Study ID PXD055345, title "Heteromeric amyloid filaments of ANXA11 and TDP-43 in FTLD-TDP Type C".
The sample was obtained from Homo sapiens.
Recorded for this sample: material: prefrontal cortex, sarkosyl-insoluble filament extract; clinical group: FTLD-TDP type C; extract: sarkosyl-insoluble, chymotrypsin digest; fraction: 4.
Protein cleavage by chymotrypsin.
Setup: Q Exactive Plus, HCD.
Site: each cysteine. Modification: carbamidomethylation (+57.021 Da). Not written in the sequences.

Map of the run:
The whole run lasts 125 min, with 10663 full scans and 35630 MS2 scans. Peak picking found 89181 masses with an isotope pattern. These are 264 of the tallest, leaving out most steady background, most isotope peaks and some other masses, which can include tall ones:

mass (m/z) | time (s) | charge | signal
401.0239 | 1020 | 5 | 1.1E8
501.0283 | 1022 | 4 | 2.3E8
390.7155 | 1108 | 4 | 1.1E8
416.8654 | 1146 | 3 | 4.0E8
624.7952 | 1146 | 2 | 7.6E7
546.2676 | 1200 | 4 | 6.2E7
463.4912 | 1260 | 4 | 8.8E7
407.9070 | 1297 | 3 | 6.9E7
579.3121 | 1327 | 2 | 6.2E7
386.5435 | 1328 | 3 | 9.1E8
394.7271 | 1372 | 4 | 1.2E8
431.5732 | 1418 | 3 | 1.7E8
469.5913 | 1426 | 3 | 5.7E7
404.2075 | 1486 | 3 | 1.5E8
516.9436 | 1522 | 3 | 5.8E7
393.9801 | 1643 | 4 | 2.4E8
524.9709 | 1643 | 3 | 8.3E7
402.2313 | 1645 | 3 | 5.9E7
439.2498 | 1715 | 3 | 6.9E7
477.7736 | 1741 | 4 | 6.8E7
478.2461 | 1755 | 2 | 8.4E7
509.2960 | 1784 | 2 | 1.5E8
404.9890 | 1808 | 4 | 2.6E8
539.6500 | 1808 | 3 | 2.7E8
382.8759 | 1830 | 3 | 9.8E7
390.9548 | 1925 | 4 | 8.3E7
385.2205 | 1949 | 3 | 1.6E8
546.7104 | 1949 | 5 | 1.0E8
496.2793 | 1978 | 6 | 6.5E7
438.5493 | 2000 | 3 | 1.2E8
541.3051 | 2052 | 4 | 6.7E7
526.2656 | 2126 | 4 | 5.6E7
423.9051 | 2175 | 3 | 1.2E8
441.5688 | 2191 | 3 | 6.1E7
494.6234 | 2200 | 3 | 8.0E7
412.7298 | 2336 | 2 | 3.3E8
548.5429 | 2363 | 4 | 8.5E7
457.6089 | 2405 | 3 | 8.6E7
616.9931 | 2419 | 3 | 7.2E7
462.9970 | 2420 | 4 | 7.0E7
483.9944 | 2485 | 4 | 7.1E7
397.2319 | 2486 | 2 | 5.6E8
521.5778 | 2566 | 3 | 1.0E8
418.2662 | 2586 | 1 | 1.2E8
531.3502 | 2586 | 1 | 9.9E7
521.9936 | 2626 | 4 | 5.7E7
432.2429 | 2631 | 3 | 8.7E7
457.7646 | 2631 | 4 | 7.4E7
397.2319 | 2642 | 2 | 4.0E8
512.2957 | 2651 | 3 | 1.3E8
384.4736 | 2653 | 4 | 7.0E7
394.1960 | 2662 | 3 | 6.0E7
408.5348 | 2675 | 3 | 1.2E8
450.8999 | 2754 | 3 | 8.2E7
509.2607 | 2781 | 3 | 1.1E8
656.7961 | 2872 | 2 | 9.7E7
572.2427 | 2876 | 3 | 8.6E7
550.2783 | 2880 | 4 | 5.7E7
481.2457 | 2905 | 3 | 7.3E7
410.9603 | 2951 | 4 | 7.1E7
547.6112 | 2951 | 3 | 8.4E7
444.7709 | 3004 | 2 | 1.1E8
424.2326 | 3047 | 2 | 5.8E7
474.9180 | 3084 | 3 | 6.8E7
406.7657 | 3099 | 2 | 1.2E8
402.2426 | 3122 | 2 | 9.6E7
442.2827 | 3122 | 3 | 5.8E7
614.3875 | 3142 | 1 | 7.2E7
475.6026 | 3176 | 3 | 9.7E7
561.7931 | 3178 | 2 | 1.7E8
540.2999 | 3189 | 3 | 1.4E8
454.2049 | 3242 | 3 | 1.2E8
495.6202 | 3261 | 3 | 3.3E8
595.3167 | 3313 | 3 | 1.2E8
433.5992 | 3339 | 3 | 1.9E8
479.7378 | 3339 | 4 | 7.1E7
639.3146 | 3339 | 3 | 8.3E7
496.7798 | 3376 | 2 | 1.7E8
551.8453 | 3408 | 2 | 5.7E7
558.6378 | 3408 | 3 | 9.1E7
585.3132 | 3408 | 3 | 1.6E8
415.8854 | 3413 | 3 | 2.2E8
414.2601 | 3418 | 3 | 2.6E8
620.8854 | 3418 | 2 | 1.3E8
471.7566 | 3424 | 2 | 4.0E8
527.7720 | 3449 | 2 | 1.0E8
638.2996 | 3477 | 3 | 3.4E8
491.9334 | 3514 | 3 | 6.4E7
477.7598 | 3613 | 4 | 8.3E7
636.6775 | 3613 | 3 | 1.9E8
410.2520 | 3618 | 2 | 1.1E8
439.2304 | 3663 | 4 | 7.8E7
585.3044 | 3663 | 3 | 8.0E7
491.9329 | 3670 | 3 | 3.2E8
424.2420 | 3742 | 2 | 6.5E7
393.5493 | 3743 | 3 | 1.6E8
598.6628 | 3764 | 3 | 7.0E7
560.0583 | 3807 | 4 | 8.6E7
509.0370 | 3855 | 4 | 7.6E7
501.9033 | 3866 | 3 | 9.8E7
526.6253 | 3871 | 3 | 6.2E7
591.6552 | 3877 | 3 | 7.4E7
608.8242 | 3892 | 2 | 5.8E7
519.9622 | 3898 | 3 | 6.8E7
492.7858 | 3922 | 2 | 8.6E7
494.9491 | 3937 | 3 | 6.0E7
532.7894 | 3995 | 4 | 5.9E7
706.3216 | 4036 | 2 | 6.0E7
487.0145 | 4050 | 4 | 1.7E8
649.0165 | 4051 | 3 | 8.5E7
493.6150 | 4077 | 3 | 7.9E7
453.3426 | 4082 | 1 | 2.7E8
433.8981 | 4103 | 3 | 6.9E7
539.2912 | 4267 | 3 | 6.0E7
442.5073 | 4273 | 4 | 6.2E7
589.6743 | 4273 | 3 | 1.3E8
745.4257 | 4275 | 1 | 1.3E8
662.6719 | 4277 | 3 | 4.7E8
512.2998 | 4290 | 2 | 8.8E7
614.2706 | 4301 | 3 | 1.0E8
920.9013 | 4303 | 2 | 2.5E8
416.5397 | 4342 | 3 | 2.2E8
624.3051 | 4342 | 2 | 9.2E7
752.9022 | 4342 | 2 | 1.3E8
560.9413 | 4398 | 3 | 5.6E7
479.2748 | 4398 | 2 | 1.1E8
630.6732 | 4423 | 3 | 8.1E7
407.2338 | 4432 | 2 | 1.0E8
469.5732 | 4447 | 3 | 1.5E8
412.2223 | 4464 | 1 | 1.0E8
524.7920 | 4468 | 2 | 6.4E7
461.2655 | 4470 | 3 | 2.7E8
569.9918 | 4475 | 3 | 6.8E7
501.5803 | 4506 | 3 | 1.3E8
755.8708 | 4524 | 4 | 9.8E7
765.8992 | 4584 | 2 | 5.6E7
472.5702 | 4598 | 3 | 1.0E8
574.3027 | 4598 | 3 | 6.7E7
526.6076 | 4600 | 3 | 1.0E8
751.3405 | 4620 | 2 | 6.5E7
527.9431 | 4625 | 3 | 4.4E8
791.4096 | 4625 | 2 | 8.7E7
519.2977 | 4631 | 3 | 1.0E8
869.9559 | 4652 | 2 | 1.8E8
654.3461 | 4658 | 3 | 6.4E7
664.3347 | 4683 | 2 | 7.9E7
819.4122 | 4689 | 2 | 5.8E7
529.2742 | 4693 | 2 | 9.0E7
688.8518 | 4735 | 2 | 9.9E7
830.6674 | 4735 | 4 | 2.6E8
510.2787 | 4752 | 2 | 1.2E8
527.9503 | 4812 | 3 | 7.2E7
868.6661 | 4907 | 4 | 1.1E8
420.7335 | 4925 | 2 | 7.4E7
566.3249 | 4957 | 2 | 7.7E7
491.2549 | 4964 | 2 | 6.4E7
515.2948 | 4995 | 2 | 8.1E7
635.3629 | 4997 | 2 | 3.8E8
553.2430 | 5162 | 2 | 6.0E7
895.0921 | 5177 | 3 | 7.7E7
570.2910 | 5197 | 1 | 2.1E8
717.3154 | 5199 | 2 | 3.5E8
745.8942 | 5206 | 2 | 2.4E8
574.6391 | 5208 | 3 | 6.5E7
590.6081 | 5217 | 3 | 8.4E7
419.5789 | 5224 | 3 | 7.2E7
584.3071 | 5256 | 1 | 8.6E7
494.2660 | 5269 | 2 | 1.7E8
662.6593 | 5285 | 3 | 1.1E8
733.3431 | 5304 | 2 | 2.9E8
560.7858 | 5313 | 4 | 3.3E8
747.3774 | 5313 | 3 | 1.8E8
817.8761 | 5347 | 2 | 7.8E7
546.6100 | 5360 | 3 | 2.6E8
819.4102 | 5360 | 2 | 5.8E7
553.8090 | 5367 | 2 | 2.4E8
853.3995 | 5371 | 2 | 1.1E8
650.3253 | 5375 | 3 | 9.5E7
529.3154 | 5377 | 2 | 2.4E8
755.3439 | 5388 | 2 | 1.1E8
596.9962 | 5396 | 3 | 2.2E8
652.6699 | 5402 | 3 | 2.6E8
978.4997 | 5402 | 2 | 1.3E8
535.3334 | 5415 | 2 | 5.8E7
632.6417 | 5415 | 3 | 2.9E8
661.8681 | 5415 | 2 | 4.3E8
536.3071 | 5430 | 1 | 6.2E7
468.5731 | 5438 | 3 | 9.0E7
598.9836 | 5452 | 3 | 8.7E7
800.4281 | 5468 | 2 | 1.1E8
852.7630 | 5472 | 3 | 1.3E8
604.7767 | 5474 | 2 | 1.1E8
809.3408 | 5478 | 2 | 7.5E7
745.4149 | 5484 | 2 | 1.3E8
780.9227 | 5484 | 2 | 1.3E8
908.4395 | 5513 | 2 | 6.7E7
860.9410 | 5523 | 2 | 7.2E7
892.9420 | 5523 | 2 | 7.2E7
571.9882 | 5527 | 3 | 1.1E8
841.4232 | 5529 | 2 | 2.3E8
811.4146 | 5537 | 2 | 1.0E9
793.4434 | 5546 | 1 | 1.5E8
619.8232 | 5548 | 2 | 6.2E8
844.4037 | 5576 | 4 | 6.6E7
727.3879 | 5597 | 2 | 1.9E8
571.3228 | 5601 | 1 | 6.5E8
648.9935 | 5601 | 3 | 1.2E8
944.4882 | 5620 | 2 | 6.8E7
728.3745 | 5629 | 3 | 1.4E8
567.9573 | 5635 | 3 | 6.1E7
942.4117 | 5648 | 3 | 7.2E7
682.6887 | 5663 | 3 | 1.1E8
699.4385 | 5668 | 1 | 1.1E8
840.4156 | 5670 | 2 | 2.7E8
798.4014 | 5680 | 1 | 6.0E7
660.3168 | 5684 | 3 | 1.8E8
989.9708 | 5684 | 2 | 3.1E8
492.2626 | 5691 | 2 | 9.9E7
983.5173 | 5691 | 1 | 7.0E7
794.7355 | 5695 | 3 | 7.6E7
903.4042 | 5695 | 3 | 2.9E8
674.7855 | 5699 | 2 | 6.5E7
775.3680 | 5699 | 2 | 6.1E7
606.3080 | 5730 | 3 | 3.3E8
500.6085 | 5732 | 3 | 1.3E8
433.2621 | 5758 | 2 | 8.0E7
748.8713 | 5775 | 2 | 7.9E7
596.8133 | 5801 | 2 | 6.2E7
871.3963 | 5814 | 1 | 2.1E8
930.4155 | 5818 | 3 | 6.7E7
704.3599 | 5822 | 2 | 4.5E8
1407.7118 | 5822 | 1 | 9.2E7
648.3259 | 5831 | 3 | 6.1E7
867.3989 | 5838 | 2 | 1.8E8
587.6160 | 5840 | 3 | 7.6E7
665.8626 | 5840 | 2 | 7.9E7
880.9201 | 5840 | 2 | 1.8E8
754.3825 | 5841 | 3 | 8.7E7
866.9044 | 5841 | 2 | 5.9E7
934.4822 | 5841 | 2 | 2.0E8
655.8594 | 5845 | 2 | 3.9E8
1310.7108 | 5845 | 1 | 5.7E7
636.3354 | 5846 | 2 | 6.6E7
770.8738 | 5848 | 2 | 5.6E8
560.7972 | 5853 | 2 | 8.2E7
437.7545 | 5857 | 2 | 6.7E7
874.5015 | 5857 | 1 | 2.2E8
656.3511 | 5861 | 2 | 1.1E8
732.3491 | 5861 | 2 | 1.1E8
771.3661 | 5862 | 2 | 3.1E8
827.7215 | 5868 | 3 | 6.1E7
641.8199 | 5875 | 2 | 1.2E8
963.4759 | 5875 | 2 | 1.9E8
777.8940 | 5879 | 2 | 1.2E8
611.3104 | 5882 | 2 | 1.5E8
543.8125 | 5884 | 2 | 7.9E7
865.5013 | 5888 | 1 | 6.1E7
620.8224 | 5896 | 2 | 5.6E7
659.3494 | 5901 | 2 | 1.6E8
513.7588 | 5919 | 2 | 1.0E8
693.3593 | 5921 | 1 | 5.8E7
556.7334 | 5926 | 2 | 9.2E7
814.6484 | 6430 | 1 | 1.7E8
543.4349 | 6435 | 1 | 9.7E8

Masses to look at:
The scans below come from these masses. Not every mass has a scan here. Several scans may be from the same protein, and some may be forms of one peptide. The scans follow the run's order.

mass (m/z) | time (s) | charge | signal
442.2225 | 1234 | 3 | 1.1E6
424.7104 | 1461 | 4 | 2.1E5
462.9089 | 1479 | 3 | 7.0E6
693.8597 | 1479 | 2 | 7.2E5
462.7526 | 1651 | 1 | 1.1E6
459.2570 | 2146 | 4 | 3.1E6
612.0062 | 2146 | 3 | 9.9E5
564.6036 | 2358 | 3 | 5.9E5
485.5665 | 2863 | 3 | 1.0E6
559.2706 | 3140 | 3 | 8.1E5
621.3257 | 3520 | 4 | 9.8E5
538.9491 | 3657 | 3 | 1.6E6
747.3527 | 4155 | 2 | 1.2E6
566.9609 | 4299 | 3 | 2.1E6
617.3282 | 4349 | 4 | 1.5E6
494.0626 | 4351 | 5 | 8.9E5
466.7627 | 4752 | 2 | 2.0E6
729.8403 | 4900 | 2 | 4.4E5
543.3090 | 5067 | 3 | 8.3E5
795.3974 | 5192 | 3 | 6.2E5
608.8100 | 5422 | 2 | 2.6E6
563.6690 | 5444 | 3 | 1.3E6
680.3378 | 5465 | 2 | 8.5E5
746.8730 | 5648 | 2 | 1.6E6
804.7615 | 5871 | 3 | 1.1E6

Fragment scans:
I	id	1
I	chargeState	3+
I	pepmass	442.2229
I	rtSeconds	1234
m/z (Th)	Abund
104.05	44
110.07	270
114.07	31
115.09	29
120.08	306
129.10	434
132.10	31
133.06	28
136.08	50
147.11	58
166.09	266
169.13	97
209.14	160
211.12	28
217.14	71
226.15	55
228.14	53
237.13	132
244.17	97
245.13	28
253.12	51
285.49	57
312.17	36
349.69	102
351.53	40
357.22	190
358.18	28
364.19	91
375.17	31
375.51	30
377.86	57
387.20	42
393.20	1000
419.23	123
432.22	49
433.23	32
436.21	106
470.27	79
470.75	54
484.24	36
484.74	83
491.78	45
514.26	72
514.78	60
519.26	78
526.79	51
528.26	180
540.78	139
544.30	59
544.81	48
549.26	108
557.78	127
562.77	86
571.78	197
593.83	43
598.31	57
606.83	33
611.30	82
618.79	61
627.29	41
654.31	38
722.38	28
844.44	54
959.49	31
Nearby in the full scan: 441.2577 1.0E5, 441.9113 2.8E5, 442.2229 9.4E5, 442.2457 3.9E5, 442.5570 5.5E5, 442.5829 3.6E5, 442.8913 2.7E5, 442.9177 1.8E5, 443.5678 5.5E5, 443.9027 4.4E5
Peak assignments: 166.09 -> y1 +F | 253.12 -> y2 +S | 627.29 -> y5 +RMS | 549.26 -> y10++ | 228.14 -> b2 +AR | 349.69 -> b7++ | 618.79 -> y11-NH3++ | 211.12 -> b2-NH3 | 419.23 -> b8-NH3++ | 484.74 -> b9-NH3++ | 528.26 -> b10-NH3++ | 571.78 -> b11-NH3++ | 436.21 -> precursor-H2O+++ | 104.05 -> Imm-M | 120.08 -> Imm-F
Suggested sequence: ARARGADRMSSF, probability 90%
From: Bifunctional purine biosynthesis protein ATIC (ATIC, P31939)

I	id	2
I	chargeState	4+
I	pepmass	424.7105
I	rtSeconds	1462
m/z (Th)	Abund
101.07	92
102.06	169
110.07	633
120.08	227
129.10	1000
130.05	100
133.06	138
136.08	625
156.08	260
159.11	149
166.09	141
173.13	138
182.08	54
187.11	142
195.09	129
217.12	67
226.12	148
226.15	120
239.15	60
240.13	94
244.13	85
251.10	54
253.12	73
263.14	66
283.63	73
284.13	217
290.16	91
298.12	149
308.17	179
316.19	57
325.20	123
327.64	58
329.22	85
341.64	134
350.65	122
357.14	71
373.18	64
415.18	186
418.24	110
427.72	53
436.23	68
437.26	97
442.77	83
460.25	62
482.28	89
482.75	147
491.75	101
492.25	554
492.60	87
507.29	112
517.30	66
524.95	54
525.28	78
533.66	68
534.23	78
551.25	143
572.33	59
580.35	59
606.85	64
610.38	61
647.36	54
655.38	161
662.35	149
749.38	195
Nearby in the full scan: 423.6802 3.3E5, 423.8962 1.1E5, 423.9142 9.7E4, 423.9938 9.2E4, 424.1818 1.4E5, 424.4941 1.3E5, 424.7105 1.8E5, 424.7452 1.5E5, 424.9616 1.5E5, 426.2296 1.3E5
Peak assignments: 156.08 -> y1 +H | 482.28 -> y4 +ARV | 610.38 -> y5 +K | 491.75 -> y8++ +EEN | 195.09 -> b2 +HG | 308.17 -> b3 +I | 436.23 -> b4 +Q | 551.25 -> b5 +D | 418.24 -> y7-H2O++ | 482.75 -> y8-H2O++ | 290.16 -> b3-H2O | 534.23 -> b5-NH3 | 101.07 -> Imm-Q | 102.06 -> Imm-E | 110.07 -> Imm-H | 136.08 -> Imm-Y
Suggested sequence: HGIQDYEENKARVH, probability 99%
From: Phytanoyl-CoA dioxygenase, peroxisomal (PHYH, O14832)

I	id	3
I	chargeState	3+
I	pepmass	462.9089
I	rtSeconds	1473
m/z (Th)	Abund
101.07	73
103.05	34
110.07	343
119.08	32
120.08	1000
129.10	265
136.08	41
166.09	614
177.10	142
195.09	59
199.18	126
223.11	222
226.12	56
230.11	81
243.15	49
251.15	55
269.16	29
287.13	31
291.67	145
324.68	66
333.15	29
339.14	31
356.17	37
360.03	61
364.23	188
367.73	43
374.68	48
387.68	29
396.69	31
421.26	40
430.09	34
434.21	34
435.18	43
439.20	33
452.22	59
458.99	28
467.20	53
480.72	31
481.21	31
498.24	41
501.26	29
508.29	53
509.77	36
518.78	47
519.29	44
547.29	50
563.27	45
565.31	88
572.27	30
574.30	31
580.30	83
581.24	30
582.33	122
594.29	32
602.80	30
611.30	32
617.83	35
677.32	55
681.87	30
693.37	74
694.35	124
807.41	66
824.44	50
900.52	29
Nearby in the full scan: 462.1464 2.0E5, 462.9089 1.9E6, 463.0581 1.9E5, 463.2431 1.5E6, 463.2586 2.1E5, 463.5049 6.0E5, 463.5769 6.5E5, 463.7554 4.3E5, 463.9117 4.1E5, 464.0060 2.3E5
Peak assignments: 166.09 -> y1 +F | 223.11 -> y2 +G | 452.22 -> y4 +TQ | 580.30 -> y5 +K | 694.35 -> y6 +N | 364.23 -> b3 +LIH | 421.26 -> b4 +G | 508.29 -> b5 +S | 565.31 -> b6 +G | 693.37 -> b7 +Q | 807.41 -> b8 +N | 518.78 -> b10++ +KT | 333.15 -> y3-H2O | 435.18 -> y4-NH3 | 677.32 -> y6-NH3 | 572.27 -> y11-NH3++ | 547.29 -> b6-H2O | 509.77 -> b10-H2O++ | 574.30 -> b11-NH3++ | 602.80 -> b12-NH3++ | 199.18 -> a2 | 195.09 -> HG internal | 230.11 -> TQ internal | 243.15 -> NK internal | 251.15 -> IH internal | 287.13 -> TQG internal | 339.14 -> HGSG internal | 101.07 -> Imm-Q | 110.07 -> Imm-H | 120.08 -> Imm-F
Suggested sequence: LIHGSGQNKTQGF, probability 99%
From: Phytanoyl-CoA dioxygenase, peroxisomal (PHYH, O14832)

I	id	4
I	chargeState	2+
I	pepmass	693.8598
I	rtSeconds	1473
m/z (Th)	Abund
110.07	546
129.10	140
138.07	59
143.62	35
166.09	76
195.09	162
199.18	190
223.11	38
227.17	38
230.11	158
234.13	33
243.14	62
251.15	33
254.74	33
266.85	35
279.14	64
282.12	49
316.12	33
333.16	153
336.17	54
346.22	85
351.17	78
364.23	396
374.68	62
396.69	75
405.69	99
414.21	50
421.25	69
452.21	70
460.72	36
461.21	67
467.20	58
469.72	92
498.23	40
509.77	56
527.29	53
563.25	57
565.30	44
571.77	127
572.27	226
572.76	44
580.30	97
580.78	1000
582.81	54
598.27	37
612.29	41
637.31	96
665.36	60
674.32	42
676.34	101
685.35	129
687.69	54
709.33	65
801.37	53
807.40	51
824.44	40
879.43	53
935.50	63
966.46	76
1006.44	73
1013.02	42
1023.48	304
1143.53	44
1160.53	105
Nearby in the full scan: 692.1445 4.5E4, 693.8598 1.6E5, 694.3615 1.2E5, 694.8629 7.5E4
The same neutral mass as scan 3, in a different charge state and at about the same time. Recurring here: that scan's b3, b4, b6, b8, y1, y2, y4 and y5.
Peak assignments: 166.09 -> y1 +F | 223.11 -> y2 +G | 351.17 -> y3 +Q | 452.21 -> y4 +T | 580.30 -> y5 +K | 879.43 -> y8 +GQN | 966.46 -> y9 +S | 1023.48 -> y10 +G | 1160.53 -> y11 +H | 580.78 -> y11++ | 637.31 -> y12++ +I | 227.17 -> b2 +LI | 364.23 -> b3 +H | 421.25 -> b4 +G | 565.30 -> b6 +SG | 807.40 -> b8 +QN | 935.50 -> b9 +K | 582.81 -> b11++ +TQ | 333.16 -> y3-H2O | 1006.44 -> y10-NH3 | 1143.53 -> y11-NH3 | 571.77 -> y11-H2O++ | 572.27 -> y11-NH3++ | 346.22 -> b3-H2O | 676.34 -> b7-NH3 | 509.77 -> b10-H2O++ | 199.18 -> a2 | 685.35 -> precursor-NH3++ | 195.09 -> HG internal | 230.11 -> TQ internal | 243.14 -> NK internal | 251.15 -> IH internal | 282.12 -> HGS internal | 110.07 -> Imm-H
Suggested sequence: LIHGSGQNKTQGF, probability 99%
From: Phytanoyl-CoA dioxygenase, peroxisomal (PHYH, O14832)

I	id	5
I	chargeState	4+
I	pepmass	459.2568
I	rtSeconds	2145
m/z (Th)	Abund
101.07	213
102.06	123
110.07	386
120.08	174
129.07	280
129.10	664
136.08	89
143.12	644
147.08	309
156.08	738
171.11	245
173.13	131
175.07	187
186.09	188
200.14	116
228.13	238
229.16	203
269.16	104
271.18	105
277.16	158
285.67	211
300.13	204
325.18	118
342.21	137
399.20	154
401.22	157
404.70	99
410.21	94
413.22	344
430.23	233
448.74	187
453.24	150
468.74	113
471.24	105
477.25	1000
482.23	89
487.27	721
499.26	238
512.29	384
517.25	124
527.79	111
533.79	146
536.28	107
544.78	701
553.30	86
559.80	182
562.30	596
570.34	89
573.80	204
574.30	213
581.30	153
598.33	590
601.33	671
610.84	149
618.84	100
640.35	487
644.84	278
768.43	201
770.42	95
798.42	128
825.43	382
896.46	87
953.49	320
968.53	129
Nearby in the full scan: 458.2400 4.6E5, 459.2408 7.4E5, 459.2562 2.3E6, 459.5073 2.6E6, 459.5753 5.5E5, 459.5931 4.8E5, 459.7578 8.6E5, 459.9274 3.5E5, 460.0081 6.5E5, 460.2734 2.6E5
Peak assignments: 156.08 -> y1 +H | 269.16 -> y2 +I | 512.29 -> y4 +SR | 640.35 -> y5 +Q | 825.43 -> y7 +GQ | 413.22 -> y7++ | 896.46 -> y8 +A | 448.74 -> y8++ | 953.49 -> y9 +G | 477.25 -> y9++ | 533.79 -> y10++ +I | 562.30 -> y11++ +G | 618.84 -> y12++ +I | 200.14 -> b2 +AK | 499.26 -> b5 +NGQ | 598.33 -> b6 +V | 404.70 -> y7-NH3++ | 468.74 -> y9-NH3++ | 553.30 -> y11-H2O++ | 482.23 -> b5-NH3 | 581.30 -> b6-NH3 | 570.34 -> a6 | 129.07 -> GA internal | 143.12 -> IG-CO internal | 171.11 -> IG internal | 186.09 -> GQ internal | 228.13 -> QV internal | 300.13 -> NGQ internal | 399.20 -> NGQV internal | 101.07 -> Imm-Q | 110.07 -> Imm-H
Suggested sequence: AKNGQVIGIGAGQQSRIH, probability 98%
From: Bifunctional purine biosynthesis protein ATIC (ATIC, P31939)

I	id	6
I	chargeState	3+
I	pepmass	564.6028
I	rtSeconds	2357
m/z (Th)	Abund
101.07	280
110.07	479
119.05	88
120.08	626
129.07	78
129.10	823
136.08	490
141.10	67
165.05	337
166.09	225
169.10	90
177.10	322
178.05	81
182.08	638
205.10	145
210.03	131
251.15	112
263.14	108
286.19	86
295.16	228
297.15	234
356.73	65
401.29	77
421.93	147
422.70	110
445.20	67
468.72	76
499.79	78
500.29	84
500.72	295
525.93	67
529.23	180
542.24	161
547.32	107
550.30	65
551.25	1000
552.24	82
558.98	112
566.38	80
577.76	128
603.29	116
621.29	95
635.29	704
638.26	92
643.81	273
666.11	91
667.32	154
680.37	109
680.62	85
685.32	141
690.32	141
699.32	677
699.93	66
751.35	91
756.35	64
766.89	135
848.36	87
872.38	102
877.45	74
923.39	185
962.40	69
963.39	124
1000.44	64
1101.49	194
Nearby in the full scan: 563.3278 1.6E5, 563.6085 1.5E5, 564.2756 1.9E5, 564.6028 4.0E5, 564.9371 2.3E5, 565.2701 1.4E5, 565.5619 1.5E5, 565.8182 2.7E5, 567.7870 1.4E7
Peak assignments: 182.08 -> y1 +Y | 295.16 -> y2 +L | 638.26 -> b5 | 872.38 -> b7 +PH | 1000.44 -> b8 +Q | 500.72 -> b8++ | 1101.49 -> b9 +T | 551.25 -> b9++ | 635.29 -> b11++ +PA | 699.32 -> b12++ +Q | 542.24 -> b9-H2O++ | 690.32 -> b12-H2O++ | 141.10 -> PA-CO internal | 169.10 -> PA internal | 297.15 -> PAQ internal | 101.07 -> Imm-Q | 110.07 -> Imm-H | 136.08 -> Imm-Y
Suggested sequence: RYGM[+15.9949]NPHQTPAQLY, probability 99%
From: Bifunctional purine biosynthesis protein ATIC (ATIC, P31939)

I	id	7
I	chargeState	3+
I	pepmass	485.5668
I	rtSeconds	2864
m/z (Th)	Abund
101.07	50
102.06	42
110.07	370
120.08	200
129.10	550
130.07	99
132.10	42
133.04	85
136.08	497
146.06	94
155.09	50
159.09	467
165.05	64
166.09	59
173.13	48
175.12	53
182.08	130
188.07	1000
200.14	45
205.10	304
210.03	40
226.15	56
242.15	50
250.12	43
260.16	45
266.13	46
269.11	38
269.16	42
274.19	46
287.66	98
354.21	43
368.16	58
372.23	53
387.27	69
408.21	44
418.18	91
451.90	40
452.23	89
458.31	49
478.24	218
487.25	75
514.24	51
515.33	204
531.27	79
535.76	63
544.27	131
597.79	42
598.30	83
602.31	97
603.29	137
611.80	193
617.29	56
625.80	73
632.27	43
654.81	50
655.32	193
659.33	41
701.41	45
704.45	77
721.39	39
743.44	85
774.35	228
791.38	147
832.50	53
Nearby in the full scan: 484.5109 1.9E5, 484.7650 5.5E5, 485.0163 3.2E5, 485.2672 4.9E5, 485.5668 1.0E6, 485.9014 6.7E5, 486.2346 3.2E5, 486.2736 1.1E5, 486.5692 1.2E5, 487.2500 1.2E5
Peak assignments: 205.10 -> y1 +W | 368.16 -> y2 +Y | 418.18 -> b3 +CTR | 531.27 -> b4 +L | 602.31 -> b5 +A | 659.33 -> b6 +G | 774.35 -> b7 +D | 487.25 -> b9++ +KA | 544.27 -> b10++ +N | 625.80 -> b11++ +Y | 514.24 -> b4-NH3 | 478.24 -> b9-H2O++ | 535.76 -> b10-NH3++ | 617.29 -> b11-NH3++ | 133.04 -> a1 | 242.15 -> LAG internal | 136.08 -> Imm-Y | 159.09 -> Imm-W
Suggested sequence: CTRLAGDKANYW, probability 99%
From: Bifunctional purine biosynthesis protein ATIC (ATIC, P31939)

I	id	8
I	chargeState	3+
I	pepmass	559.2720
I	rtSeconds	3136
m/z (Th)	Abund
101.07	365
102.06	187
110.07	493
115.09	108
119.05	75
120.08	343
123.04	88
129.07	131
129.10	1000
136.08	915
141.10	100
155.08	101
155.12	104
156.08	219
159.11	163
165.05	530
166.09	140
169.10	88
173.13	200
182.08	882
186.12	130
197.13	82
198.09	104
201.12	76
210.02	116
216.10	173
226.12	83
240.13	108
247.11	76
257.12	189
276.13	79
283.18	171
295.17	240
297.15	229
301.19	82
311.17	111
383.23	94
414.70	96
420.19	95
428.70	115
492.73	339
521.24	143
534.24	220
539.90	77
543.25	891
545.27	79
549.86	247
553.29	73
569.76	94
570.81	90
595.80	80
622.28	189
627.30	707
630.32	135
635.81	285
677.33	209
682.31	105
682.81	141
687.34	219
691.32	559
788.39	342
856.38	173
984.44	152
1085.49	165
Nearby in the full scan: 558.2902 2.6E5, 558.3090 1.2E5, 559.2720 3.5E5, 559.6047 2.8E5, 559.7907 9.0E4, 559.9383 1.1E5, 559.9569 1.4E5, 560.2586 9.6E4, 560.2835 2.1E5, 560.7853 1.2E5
Compared with scan 6, this peptide measures about 15.99 Da lighter. Shared peaks include that scan's y1 and y2. Shifted by that mass, divided by the ion's charge: scan 6's b5 to 622.28, b7 to 856.38, b8 to 984.44, b8++ to 492.73, b9 to 1085.49.
Peak assignments: 182.08 -> y1 +Y | 295.17 -> y2 +L | 622.28 -> b5 | 856.38 -> b7 +PH | 428.70 -> b7++ | 984.44 -> b8 +Q | 492.73 -> b8++ | 1085.49 -> b9 +T | 543.25 -> b9++ | 627.30 -> b11++ +PA | 691.32 -> b12++ +Q | 420.19 -> b7-NH3++ | 534.24 -> b9-H2O++ | 682.31 -> b12-H2O++ | 682.81 -> b12-NH3++ | 141.10 -> PA-CO internal | 169.10 -> PA internal | 297.15 -> PAQ internal | 101.07 -> Imm-Q | 110.07 -> Imm-H | 136.08 -> Imm-Y
Suggested sequence: RYGMNPHQTPAQLY, probability 99%
From: Bifunctional purine biosynthesis protein ATIC (ATIC, P31939)

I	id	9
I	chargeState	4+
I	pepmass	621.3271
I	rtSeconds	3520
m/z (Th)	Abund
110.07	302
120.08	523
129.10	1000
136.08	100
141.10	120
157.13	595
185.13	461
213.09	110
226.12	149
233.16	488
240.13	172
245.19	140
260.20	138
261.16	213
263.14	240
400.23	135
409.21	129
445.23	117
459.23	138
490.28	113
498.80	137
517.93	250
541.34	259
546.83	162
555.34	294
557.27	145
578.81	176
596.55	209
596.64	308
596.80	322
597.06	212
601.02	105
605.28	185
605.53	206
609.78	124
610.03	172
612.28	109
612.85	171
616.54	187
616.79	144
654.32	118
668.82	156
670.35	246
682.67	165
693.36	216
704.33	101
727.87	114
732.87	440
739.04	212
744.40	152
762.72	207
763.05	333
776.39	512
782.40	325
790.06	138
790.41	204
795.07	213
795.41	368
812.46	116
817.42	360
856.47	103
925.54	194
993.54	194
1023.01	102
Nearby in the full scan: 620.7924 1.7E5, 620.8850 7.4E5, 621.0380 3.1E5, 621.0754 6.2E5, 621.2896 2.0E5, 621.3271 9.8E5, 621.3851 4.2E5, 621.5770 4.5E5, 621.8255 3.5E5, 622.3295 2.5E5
Peak assignments: 260.20 -> y2 +KL | 993.54 -> y8 | 670.35 -> y11++ +AM[+15.9949]K | 727.87 -> y12++ +D | 776.39 -> y13++ +P | 517.93 -> y13+++ | 261.16 -> b2 +IF | 817.42 -> b7 | 409.21 -> b7++ | 744.40 -> y13-CH4SO++ | 233.16 -> a2 | 110.07 -> Imm-H | 120.08 -> Imm-F
Suggested sequence: IFANKQDLPDAM[+15.9949]KPHEIQEKL isolated at M+1, probability 90%
From: ADP-ribosylation factor 6 (ARF6, P62330)

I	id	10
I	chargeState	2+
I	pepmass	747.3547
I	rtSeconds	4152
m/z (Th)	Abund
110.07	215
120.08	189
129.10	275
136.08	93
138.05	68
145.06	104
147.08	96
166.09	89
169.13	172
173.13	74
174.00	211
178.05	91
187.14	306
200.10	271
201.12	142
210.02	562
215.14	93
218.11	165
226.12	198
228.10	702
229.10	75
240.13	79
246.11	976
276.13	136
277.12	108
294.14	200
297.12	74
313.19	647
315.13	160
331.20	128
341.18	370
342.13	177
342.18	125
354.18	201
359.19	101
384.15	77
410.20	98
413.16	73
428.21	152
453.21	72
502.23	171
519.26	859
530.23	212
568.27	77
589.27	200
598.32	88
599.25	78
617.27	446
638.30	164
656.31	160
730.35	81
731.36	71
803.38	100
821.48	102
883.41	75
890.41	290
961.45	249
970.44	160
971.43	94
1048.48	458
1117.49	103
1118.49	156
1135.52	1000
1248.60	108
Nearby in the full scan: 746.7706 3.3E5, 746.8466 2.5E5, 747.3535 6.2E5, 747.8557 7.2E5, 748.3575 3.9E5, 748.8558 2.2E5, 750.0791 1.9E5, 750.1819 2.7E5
Peak assignments: 166.09 -> y1 +F | 294.14 -> y2 +Q | 519.26 -> y4 +PQ | 656.31 -> y5 +H | 803.38 -> y6 +F | 890.41 -> y7 +S | 961.45 -> y8 +A | 1048.48 -> y9 +S | 1135.52 -> y10 +S | 1248.60 -> y11 +I | 145.06 -> b2 +SG | 246.11 -> b3 +T | 359.19 -> b4 +I | 276.13 -> y2-H2O | 277.12 -> y2-NH3 | 502.23 -> y4-NH3 | 1117.49 -> y10-H2O | 1118.49 -> y10-NH3 | 228.10 -> b3-H2O | 341.18 -> b4-H2O | 428.21 -> b5-H2O | 218.11 -> a3 | 331.20 -> a4 | 173.13 -> IS-CO internal | 187.14 -> TI-CO internal | 201.12 -> IS internal | 215.14 -> TI internal | 226.12 -> PQ internal | 354.18 -> PQQ internal | 110.07 -> Imm-H | 120.08 -> Imm-F
Suggested sequence: SGTISSASFHPQQF, probability 99%
From: Phytanoyl-CoA dioxygenase, peroxisomal (PHYH, O14832)

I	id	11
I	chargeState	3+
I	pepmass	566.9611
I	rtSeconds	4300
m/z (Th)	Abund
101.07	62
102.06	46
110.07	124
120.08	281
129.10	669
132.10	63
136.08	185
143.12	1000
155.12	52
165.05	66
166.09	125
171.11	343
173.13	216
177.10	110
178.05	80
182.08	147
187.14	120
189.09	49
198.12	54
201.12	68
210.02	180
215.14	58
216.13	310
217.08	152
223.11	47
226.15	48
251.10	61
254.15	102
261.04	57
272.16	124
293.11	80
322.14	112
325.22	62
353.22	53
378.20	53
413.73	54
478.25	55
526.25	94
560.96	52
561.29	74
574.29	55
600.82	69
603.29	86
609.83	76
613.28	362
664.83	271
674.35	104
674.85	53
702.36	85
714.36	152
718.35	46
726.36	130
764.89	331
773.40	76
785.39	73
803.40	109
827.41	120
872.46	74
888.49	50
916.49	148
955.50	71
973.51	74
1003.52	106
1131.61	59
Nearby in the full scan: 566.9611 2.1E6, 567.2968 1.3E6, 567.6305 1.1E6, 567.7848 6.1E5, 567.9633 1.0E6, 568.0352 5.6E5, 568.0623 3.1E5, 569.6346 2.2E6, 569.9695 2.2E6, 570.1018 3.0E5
Peak assignments: 182.08 -> y1 +Y | 526.25 -> y4 +KSE | 613.28 -> y5 +S | 726.36 -> y6 +I | 827.41 -> y7 +T | 664.83 -> y11++ | 714.36 -> y12++ +V | 764.89 -> y13++ +T | 171.11 -> b2 +GL | 272.16 -> b3 +T | 773.40 -> b7 | 872.46 -> b8 +V | 973.51 -> b9 +T | 293.11 -> y2-H2O | 254.15 -> b3-H2O | 353.22 -> b4-H2O | 378.20 -> b7-H2O++ | 955.50 -> b9-H2O | 478.25 -> b9-H2O++ | 143.12 -> a2 | 560.96 -> precursor-H2O+++ | 561.29 -> precursor-NH3+++ | 173.13 -> TV-CO internal | 187.14 -> LT-CO internal | 189.09 -> SE-CO internal | 198.12 -> SK-H2O internal | 201.12 -> TV internal | 215.14 -> LT internal | 216.13 -> SK internal | 217.08 -> SE internal | 102.06 -> Imm-E | 136.08 -> Imm-Y
Suggested sequence: GLTVMRDVTISKSEY, probability 99%
From: Phytanoyl-CoA dioxygenase, peroxisomal (PHYH, O14832)

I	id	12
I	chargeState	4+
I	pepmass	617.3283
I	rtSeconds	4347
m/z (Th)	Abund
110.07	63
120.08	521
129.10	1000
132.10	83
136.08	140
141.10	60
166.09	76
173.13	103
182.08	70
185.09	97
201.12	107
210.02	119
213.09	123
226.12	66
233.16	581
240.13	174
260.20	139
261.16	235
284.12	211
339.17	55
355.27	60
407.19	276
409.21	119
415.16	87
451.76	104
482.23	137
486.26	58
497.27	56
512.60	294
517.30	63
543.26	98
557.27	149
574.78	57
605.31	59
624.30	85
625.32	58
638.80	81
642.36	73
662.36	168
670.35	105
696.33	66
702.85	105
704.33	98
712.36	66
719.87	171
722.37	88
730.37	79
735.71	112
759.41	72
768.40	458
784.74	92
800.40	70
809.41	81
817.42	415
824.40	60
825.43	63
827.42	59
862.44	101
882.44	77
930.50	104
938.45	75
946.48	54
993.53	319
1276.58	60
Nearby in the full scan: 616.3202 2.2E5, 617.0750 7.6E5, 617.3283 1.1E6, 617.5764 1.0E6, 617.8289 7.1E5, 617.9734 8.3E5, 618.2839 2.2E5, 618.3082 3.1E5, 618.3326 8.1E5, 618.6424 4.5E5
Peak assignments: 132.10 -> y1 +L | 260.20 -> y2 +K | 517.30 -> y4 +QE | 993.53 -> y8 | 497.27 -> y8++ | 662.36 -> y11++ +AMK | 719.87 -> y12++ +D | 768.40 -> y13++ +P | 512.60 -> y13+++ | 946.48 -> y16++ +QDL | 735.71 -> y19+++ +ANK | 784.74 -> y20+++ +F | 261.16 -> b2 +IF | 817.42 -> b7 | 409.21 -> b7++ | 930.50 -> b8 +L | 800.40 -> b7-NH3 | 233.16 -> a2 | 185.09 -> PD-CO internal | 213.09 -> PD internal | 284.12 -> PDA internal | 415.16 -> PDAM internal | 543.26 -> PDAMK internal | 110.07 -> Imm-H | 120.08 -> Imm-F
Suggested sequence: IFANKQDLPDAMKPHEIQEKL isolated at M+1, probability 99%
From: ADP-ribosylation factor 6 (ARF6, P62330)

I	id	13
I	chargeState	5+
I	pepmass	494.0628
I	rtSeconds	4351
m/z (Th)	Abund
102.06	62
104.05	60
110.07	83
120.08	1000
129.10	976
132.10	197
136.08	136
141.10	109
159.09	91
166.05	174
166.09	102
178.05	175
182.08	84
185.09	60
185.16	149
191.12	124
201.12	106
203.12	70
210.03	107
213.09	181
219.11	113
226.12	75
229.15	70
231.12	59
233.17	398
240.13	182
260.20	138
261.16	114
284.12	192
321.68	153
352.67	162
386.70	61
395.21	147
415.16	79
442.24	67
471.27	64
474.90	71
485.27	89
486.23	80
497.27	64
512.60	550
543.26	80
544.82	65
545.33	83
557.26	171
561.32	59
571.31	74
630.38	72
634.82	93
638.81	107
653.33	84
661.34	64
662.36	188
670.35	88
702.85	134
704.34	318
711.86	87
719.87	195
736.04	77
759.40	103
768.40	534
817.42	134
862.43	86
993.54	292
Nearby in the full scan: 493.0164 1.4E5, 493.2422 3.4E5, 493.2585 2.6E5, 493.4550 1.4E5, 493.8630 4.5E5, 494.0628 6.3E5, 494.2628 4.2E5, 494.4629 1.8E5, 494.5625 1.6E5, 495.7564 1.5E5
Peak assignments: 132.10 -> y1 +L | 260.20 -> y2 +K | 630.38 -> y5 +IQE | 993.54 -> y8 +PHE | 497.27 -> y8++ | 561.32 -> y9++ +K | 662.36 -> y11++ +AM | 719.87 -> y12++ +D | 768.40 -> y13++ +P | 512.60 -> y13+++ | 261.16 -> b2 +IF | 817.42 -> b7 | 736.04 -> b19+++ | 233.17 -> a2 | 185.09 -> PD-CO internal | 191.12 -> FA-CO internal | 213.09 -> PD internal | 219.11 -> FA internal | 284.12 -> PDA internal | 415.16 -> PDAM internal | 442.24 -> ANKQ internal | 485.27 -> KQDL internal | 486.23 -> NKQD internal | 543.26 -> PDAMK internal | 102.06 -> Imm-E | 104.05 -> Imm-M | 110.07 -> Imm-H | 120.08 -> Imm-F
Suggested sequence: IFANKQDLPDAMKPHEIQEKL isolated at M+1, probability 99%
From: ADP-ribosylation factor 6 (ARF6, P62330)

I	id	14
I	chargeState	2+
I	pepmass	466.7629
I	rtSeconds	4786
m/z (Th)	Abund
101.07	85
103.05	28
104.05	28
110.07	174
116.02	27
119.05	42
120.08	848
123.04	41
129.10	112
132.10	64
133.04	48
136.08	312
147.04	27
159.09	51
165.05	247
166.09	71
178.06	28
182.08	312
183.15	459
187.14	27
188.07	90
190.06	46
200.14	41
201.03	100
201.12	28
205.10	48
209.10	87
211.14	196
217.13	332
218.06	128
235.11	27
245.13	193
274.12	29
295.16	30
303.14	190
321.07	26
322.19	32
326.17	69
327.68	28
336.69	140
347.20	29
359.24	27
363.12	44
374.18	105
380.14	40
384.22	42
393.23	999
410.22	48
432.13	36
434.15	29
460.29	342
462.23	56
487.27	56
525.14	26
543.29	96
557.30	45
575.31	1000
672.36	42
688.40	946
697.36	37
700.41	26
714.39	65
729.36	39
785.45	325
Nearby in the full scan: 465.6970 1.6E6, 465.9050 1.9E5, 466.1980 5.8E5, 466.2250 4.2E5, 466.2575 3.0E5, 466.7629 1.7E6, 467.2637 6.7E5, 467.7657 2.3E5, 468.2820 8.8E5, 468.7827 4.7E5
Peak assignments: 132.10 -> y1 +L | 359.24 -> y3 +AR | 460.29 -> y4 +T | 575.31 -> y5 +D | 688.40 -> y6 +L | 785.45 -> y7 +P | 393.23 -> y7++ | 245.13 -> b2 +FP | 557.30 -> y5-H2O | 384.22 -> y7-H2O++ | 217.13 -> a2 | 183.15 -> PL-CO internal | 211.14 -> PL internal | 326.17 -> PLD internal | 120.08 -> Imm-F
Suggested sequence: FPLDTARL, probability 99%
From: Peroxisomal membrane protein PMP34 (SLC25A17, O43808)

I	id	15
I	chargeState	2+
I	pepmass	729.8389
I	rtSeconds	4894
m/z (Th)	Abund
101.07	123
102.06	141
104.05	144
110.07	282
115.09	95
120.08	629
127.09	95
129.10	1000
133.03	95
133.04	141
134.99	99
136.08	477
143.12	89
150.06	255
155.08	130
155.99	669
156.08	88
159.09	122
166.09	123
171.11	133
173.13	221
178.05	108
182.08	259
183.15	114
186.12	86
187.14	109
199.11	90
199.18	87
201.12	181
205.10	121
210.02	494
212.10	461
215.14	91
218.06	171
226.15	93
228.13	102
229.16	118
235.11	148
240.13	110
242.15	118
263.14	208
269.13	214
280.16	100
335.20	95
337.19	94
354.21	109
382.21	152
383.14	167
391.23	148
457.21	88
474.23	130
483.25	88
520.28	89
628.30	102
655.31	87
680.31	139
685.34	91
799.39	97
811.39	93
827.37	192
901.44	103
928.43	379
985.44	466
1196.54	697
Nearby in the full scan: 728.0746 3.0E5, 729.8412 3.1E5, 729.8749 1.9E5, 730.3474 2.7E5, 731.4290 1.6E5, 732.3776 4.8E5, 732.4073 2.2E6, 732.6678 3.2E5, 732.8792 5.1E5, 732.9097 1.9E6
Peak assignments: 150.06 -> y1 +M | 263.14 -> y2 +I | 474.23 -> y4 +PN | 391.23 -> b3 +KYV | 520.28 -> b4 +E | 680.31 -> b5 +C | 827.37 -> b6 +F | 928.43 -> b7 +T | 985.44 -> b8 +G | 1196.54 -> b10 +PN | 655.31 -> b11++ +I | 457.21 -> y4-NH3 | 269.13 -> GPN internal | 382.21 -> GPNI internal | 102.06 -> Imm-E | 104.05 -> Imm-M | 120.08 -> Imm-F | 133.04 -> Imm-C(cam) | 136.08 -> Imm-Y
Suggested sequence: KYVECFTGPNIM, probability 99%
From: Phytanoyl-CoA dioxygenase, peroxisomal (PHYH, O14832)

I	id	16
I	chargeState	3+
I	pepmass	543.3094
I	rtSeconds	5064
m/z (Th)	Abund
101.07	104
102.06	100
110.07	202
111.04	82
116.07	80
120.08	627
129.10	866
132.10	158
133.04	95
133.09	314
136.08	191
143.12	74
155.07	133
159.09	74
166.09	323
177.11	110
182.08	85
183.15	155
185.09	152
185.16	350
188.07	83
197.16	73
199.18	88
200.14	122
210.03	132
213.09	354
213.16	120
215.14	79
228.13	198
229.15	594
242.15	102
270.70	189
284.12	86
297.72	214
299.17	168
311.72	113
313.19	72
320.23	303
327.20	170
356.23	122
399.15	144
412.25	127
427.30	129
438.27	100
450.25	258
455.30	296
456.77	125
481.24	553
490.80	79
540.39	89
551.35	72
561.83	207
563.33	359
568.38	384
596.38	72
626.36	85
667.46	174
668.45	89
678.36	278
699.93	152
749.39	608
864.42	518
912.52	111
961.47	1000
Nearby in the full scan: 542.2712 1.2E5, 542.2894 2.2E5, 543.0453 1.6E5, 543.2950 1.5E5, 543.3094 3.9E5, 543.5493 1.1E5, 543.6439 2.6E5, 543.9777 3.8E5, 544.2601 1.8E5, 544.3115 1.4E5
Peak assignments: 166.09 -> y1 +F | 450.25 -> y3 +QR | 563.33 -> y4 +I | 678.36 -> y5 +D | 749.39 -> y6 +A | 864.42 -> y7 +D | 961.47 -> y8 +P | 481.24 -> y8++ | 213.16 -> b2 +VI | 455.30 -> b4 +KN | 568.38 -> b5 +L | 667.46 -> b6 +V | 438.27 -> b4-NH3 | 551.35 -> b5-NH3 | 185.16 -> a2 | 427.30 -> a4 | 540.39 -> a5 | 185.09 -> PD-CO internal | 200.14 -> NL-CO internal | 213.09 -> PD internal | 228.13 -> NL internal | 242.15 -> IQ internal | 284.12 -> PDA internal | 327.20 -> NLV internal | 356.23 -> IKN internal | 399.15 -> PDAD internal | 101.07 -> Imm-Q | 120.08 -> Imm-F
Suggested sequence: VIKNLVPDADIQRF, probability 99%
From: Phytanoyl-CoA dioxygenase, peroxisomal (PHYH, O14832)

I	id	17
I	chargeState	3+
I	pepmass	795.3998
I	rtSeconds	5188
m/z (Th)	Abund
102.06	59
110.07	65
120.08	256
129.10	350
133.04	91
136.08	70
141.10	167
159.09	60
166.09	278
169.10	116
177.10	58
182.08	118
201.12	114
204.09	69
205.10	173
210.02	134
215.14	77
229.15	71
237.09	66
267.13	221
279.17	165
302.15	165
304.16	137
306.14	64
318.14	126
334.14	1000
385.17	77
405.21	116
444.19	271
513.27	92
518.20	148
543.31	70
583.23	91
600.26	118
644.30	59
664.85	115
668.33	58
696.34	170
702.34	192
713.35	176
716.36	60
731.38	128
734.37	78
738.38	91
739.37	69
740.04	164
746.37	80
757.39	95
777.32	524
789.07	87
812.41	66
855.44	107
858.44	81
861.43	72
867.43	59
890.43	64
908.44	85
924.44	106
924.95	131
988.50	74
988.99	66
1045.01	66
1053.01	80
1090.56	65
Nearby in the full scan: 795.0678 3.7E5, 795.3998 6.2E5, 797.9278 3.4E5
Peak assignments: 166.09 -> y1 +F | 279.17 -> y2 +L | 908.44 -> y7 | 169.10 -> b2 +AP | 385.17 -> b4 +SE | 513.27 -> b5 +K | 644.30 -> b6 +M | 757.39 -> b7 +I | 858.44 -> b8 +T | 543.31 -> b10++ +KV | 664.85 -> b12++ +QD | 738.38 -> b13++ +F | 924.44 -> b16++ +QED | 988.50 -> b17++ +K | 1053.01 -> b18++ +E | 890.43 -> y7-H2O | 861.43 -> y14-H2O++ | 739.37 -> b7-H2O | 141.10 -> a2 | 789.07 -> precursor-H2O+++ | 102.06 -> Imm-E | 120.08 -> Imm-F | 924.95 -> b16++ M+1
Suggested sequence: APSEKMITKVQDFQEDKELF isolated at M+1, probability 99%
From: Phytanoyl-CoA dioxygenase, peroxisomal (PHYH, O14832)

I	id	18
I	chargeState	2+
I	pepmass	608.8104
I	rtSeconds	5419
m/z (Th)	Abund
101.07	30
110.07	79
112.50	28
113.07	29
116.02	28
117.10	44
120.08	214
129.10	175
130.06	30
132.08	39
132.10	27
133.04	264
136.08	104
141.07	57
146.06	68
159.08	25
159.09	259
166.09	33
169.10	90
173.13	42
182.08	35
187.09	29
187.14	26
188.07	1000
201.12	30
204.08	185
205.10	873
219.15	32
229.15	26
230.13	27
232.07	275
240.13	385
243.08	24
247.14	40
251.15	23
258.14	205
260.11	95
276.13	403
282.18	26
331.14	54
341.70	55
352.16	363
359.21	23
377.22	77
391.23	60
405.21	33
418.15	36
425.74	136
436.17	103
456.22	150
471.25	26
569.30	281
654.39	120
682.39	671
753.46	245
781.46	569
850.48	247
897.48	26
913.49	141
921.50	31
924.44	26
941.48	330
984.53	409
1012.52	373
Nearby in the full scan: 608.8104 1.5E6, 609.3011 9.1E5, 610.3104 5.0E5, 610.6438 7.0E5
Peak assignments: 205.10 -> y1 +W | 276.13 -> y2 +A | 436.17 -> y3 +C | 456.22 -> b4 | 569.30 -> b5 +L | 682.39 -> b6 +I | 341.70 -> b6++ | 781.46 -> b7 +V | 391.23 -> b7++ | 941.48 -> b8 +C | 471.25 -> b8++ | 1012.52 -> b9 +A | 187.09 -> y1-H2O | 418.15 -> y3-H2O | 654.39 -> a6 | 753.46 -> a7 | 913.49 -> a8 | 984.53 -> a9 | 204.08 -> CA-CO internal | 232.07 -> CA internal | 260.11 -> VC internal | 331.14 -> VCA internal | 133.04 -> Imm-C(cam) | 159.09 -> Imm-W
Suggested sequence: RPSDLIVCAW, probability 99%
From: Phytanoyl-CoA dioxygenase, peroxisomal (PHYH, O14832)

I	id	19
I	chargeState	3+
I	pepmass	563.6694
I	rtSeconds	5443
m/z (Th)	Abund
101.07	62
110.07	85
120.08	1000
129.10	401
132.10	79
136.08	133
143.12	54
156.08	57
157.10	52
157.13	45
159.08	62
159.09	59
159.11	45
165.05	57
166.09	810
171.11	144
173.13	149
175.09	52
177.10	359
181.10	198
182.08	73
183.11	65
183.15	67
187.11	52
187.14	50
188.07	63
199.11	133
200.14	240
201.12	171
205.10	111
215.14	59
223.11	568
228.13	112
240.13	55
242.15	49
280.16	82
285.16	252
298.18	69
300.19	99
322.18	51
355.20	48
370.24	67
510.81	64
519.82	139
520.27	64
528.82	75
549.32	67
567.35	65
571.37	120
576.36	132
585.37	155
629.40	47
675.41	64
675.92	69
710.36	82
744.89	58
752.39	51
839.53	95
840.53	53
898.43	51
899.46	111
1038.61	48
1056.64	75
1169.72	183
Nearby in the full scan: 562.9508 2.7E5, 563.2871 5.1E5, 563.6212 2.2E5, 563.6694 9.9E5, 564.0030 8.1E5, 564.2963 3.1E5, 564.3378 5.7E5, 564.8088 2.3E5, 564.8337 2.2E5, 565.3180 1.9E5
Peak assignments: 166.09 -> y1 +F | 223.11 -> y2 +G | 322.18 -> y3 +V | 520.27 -> y5 +PT | 1056.64 -> b10 | 528.82 -> b10++ | 1169.72 -> b11 +I | 585.37 -> b11++ | 205.10 -> y2-H2O | 519.82 -> b10-H2O++ | 576.36 -> b11-H2O++ | 675.41 -> b13-H2O++ | 129.10 -> VG-CO internal | 143.12 -> LG-CO internal | 157.10 -> VG internal | 159.11 -> SV-CO internal | 171.11 -> LG internal | 173.13 -> VT-CO internal | 181.10 -> PT-H2O internal | 183.11 -> VT-H2O internal | 187.11 -> SV internal | 187.14 -> TI-CO internal | 199.11 -> PT internal | 201.12 -> VT internal | 215.14 -> TI internal | 280.16 -> PTV-H2O internal | 298.18 -> PTV internal | 355.20 -> PTVG internal | 101.07 -> Imm-Q | 120.08 -> Imm-F
Suggested sequence: KLKLGQSVTTIPTVGF, probability 90%
From: ADP-ribosylation factor 6 (ARF6, P62330)

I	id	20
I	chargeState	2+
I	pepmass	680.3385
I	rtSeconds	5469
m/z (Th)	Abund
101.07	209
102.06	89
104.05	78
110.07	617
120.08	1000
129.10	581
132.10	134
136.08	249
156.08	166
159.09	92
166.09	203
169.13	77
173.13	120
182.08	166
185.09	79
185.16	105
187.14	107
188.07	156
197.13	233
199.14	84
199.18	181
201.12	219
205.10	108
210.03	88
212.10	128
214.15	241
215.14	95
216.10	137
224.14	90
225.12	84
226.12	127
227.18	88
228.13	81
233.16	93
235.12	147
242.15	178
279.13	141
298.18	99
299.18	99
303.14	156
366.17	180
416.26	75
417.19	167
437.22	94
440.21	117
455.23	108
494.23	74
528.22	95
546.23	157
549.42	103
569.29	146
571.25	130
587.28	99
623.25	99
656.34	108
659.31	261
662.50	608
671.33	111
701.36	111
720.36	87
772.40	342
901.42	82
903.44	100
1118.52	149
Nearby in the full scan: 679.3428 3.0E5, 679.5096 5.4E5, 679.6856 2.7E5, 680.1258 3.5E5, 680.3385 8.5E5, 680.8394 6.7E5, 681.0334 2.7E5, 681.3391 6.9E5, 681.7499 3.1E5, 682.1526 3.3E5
Peak assignments: 166.09 -> y1 +F | 303.14 -> y2 +H | 417.19 -> y4 +GG | 546.23 -> y5 +E | 659.31 -> y6 +I | 772.40 -> y7 +I | 903.44 -> y8 +M | 1118.52 -> y10 +TN | 242.15 -> b2 +QL | 701.36 -> b6 | 528.22 -> y5-H2O | 224.14 -> b2-H2O | 225.12 -> b2-NH3 | 440.21 -> b4-NH3 | 571.25 -> b5-NH3 | 101.07 -> a1 | 214.15 -> a2 | 671.33 -> precursor-H2O++ | 187.14 -> LT-CO internal | 197.13 -> LT-H2O internal | 199.18 -> II-CO internal | 215.14 -> LT internal | 216.10 -> TN internal | 227.18 -> II internal | 102.06 -> Imm-E | 104.05 -> Imm-M | 110.07 -> Imm-H | 120.08 -> Imm-F
Suggested sequence: QLTNMIIEGGHF, probability 99%
From: Chromodomain-helicase-DNA-binding protein 1-like (CHD1L, Q86WJ1)

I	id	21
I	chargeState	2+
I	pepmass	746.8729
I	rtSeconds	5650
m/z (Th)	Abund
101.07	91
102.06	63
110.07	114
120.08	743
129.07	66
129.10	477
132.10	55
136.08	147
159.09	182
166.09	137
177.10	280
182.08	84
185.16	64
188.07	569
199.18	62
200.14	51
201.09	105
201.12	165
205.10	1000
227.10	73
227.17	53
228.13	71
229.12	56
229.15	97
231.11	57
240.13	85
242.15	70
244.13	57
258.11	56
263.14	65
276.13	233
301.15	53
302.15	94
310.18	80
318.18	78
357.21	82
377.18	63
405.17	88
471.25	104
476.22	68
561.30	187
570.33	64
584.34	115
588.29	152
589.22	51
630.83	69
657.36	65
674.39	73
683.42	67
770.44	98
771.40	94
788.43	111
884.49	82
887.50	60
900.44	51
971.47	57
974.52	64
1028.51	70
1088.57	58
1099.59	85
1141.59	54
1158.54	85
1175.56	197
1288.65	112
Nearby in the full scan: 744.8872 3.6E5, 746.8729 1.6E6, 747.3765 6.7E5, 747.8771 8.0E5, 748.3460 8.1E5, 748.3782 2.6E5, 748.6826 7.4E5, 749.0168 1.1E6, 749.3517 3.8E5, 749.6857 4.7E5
Peak assignments: 318.18 -> y2 +IW | 561.30 -> y4 +KD | 674.39 -> y5 +L | 788.43 -> y6 +N | 887.50 -> y7 +V | 1088.57 -> y9 +NS | 205.10 -> b2 +FG | 276.13 -> b3 +A | 405.17 -> b4 +E | 1175.56 -> b11 | 588.29 -> b11++ | 1288.65 -> b12 +I | 657.36 -> y5-NH3 | 771.40 -> y6-NH3 | 589.22 -> b6-NH3 | 1158.54 -> b11-NH3 | 177.10 -> a2 | 377.18 -> a4 | 101.07 -> GA-CO internal | 129.07 -> GA internal | 200.14 -> NL-CO internal | 201.09 -> AE internal | 201.12 -> DI-CO internal | 228.13 -> NL internal | 229.12 -> DI internal | 244.13 -> KD internal | 258.11 -> GAE internal | 301.15 -> NSV internal | 357.21 -> LKD internal | 471.25 -> NLKD internal | 102.06 -> Imm-E | 120.08 -> Imm-F | 159.09 -> Imm-W
Suggested sequence: FGAENSVNLKDIW, probability 99%
From: Phytanoyl-CoA dioxygenase, peroxisomal (PHYH, O14832)

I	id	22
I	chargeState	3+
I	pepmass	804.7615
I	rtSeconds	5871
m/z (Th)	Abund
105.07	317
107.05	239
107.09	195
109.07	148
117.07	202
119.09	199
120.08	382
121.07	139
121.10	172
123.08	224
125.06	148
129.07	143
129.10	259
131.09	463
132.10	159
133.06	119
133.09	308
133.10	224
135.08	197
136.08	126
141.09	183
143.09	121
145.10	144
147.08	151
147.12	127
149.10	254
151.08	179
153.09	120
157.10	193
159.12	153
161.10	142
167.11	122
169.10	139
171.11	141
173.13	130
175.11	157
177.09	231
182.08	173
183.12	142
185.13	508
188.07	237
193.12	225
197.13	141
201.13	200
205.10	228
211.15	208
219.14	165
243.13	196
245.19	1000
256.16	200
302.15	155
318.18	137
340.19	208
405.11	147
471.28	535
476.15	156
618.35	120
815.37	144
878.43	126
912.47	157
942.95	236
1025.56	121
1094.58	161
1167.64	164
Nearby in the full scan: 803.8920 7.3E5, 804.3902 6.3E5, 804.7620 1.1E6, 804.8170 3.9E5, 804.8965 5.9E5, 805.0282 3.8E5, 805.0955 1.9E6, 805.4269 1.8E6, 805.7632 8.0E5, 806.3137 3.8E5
Peak assignments: 132.10 -> y1 +L | 245.19 -> y2 +I | 185.13 -> b2 +IA | 256.16 -> b3 +A | 1167.64 -> b13 | 878.43 -> b18++ | 942.95 -> b19++ +E
Suggested sequence: IAAPSGSAADKVVIEACDELGIIL, probability 90%
From: Bifunctional purine biosynthesis protein ATIC (ATIC, P31939)

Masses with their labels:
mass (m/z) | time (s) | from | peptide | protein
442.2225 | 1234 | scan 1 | ARARGADRMSSF | ATIC
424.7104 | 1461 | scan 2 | HGIQDYEENKARVH | PHYH
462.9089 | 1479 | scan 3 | LIHGSGQNKTQGF | PHYH
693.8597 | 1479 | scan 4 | LIHGSGQNKTQGF | PHYH
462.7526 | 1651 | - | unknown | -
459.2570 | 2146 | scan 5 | AKNGQVIGIGAGQQSRIH | ATIC
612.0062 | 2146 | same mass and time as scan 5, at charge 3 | AKNGQVIGIGAGQQSRIH | ATIC
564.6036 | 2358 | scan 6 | RYGM[+15.9949]NPHQTPAQLY | ATIC
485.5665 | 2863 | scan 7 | CTRLAGDKANYW | ATIC
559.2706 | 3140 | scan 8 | RYGMNPHQTPAQLY | ATIC
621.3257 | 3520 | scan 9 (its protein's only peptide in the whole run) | IFANKQDLPDAM[+15.9949]KPHEIQEKL isolated at M+1 | ARF6 (rests on one peptide)
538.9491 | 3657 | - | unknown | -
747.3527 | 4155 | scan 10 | SGTISSASFHPQQF | PHYH
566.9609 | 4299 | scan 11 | GLTVMRDVTISKSEY | PHYH
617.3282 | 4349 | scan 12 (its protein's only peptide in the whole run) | IFANKQDLPDAMKPHEIQEKL isolated at M+1 | ARF6 (rests on one peptide)
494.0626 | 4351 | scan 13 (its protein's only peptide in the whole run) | IFANKQDLPDAMKPHEIQEKL isolated at M+1 | ARF6 (rests on one peptide)
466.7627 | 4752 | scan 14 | FPLDTARL | SLC25A17
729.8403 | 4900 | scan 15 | KYVECFTGPNIM | PHYH
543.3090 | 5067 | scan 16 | VIKNLVPDADIQRF | PHYH
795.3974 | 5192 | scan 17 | APSEKMITKVQDFQEDKELF isolated at M+1 | PHYH
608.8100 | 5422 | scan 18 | RPSDLIVCAW | PHYH
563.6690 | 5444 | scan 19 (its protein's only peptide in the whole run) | KLKLGQSVTTIPTVGF | ARF6 (rests on one peptide)
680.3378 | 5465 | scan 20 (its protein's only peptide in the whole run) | QLTNMIIEGGHF | CHD1L (rests on one peptide)
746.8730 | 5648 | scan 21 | FGAENSVNLKDIW | PHYH
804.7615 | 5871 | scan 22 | IAAPSGSAADKVVIEACDELGIIL | ATIC

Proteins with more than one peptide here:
- Scans 1, 5, 6, 7, 8 and 22: 5 peptides of Bifunctional purine biosynthesis protein ATIC (ATIC, P31939). These scans cover residues 207-220, 304-315, 436-465 and 559-582 of its 592 residues.
- Scans 2, 3, 4, 10, 11, 15, 16, 17, 18 and 21: 9 peptides of Phytanoyl-CoA dioxygenase, peroxisomal (PHYH, O14832). These scans cover residues 31-44, 68-81, 97-131, 141-152, 184-193, 234-247, 262-274 and 312-324 of its 338 residues.
- Scans 9, 12, 13 and 19: 2 peptides of ADP-ribosylation factor 6 (ARF6, P62330). These scans cover residues 32-47 and 119-139 of its 175 residues.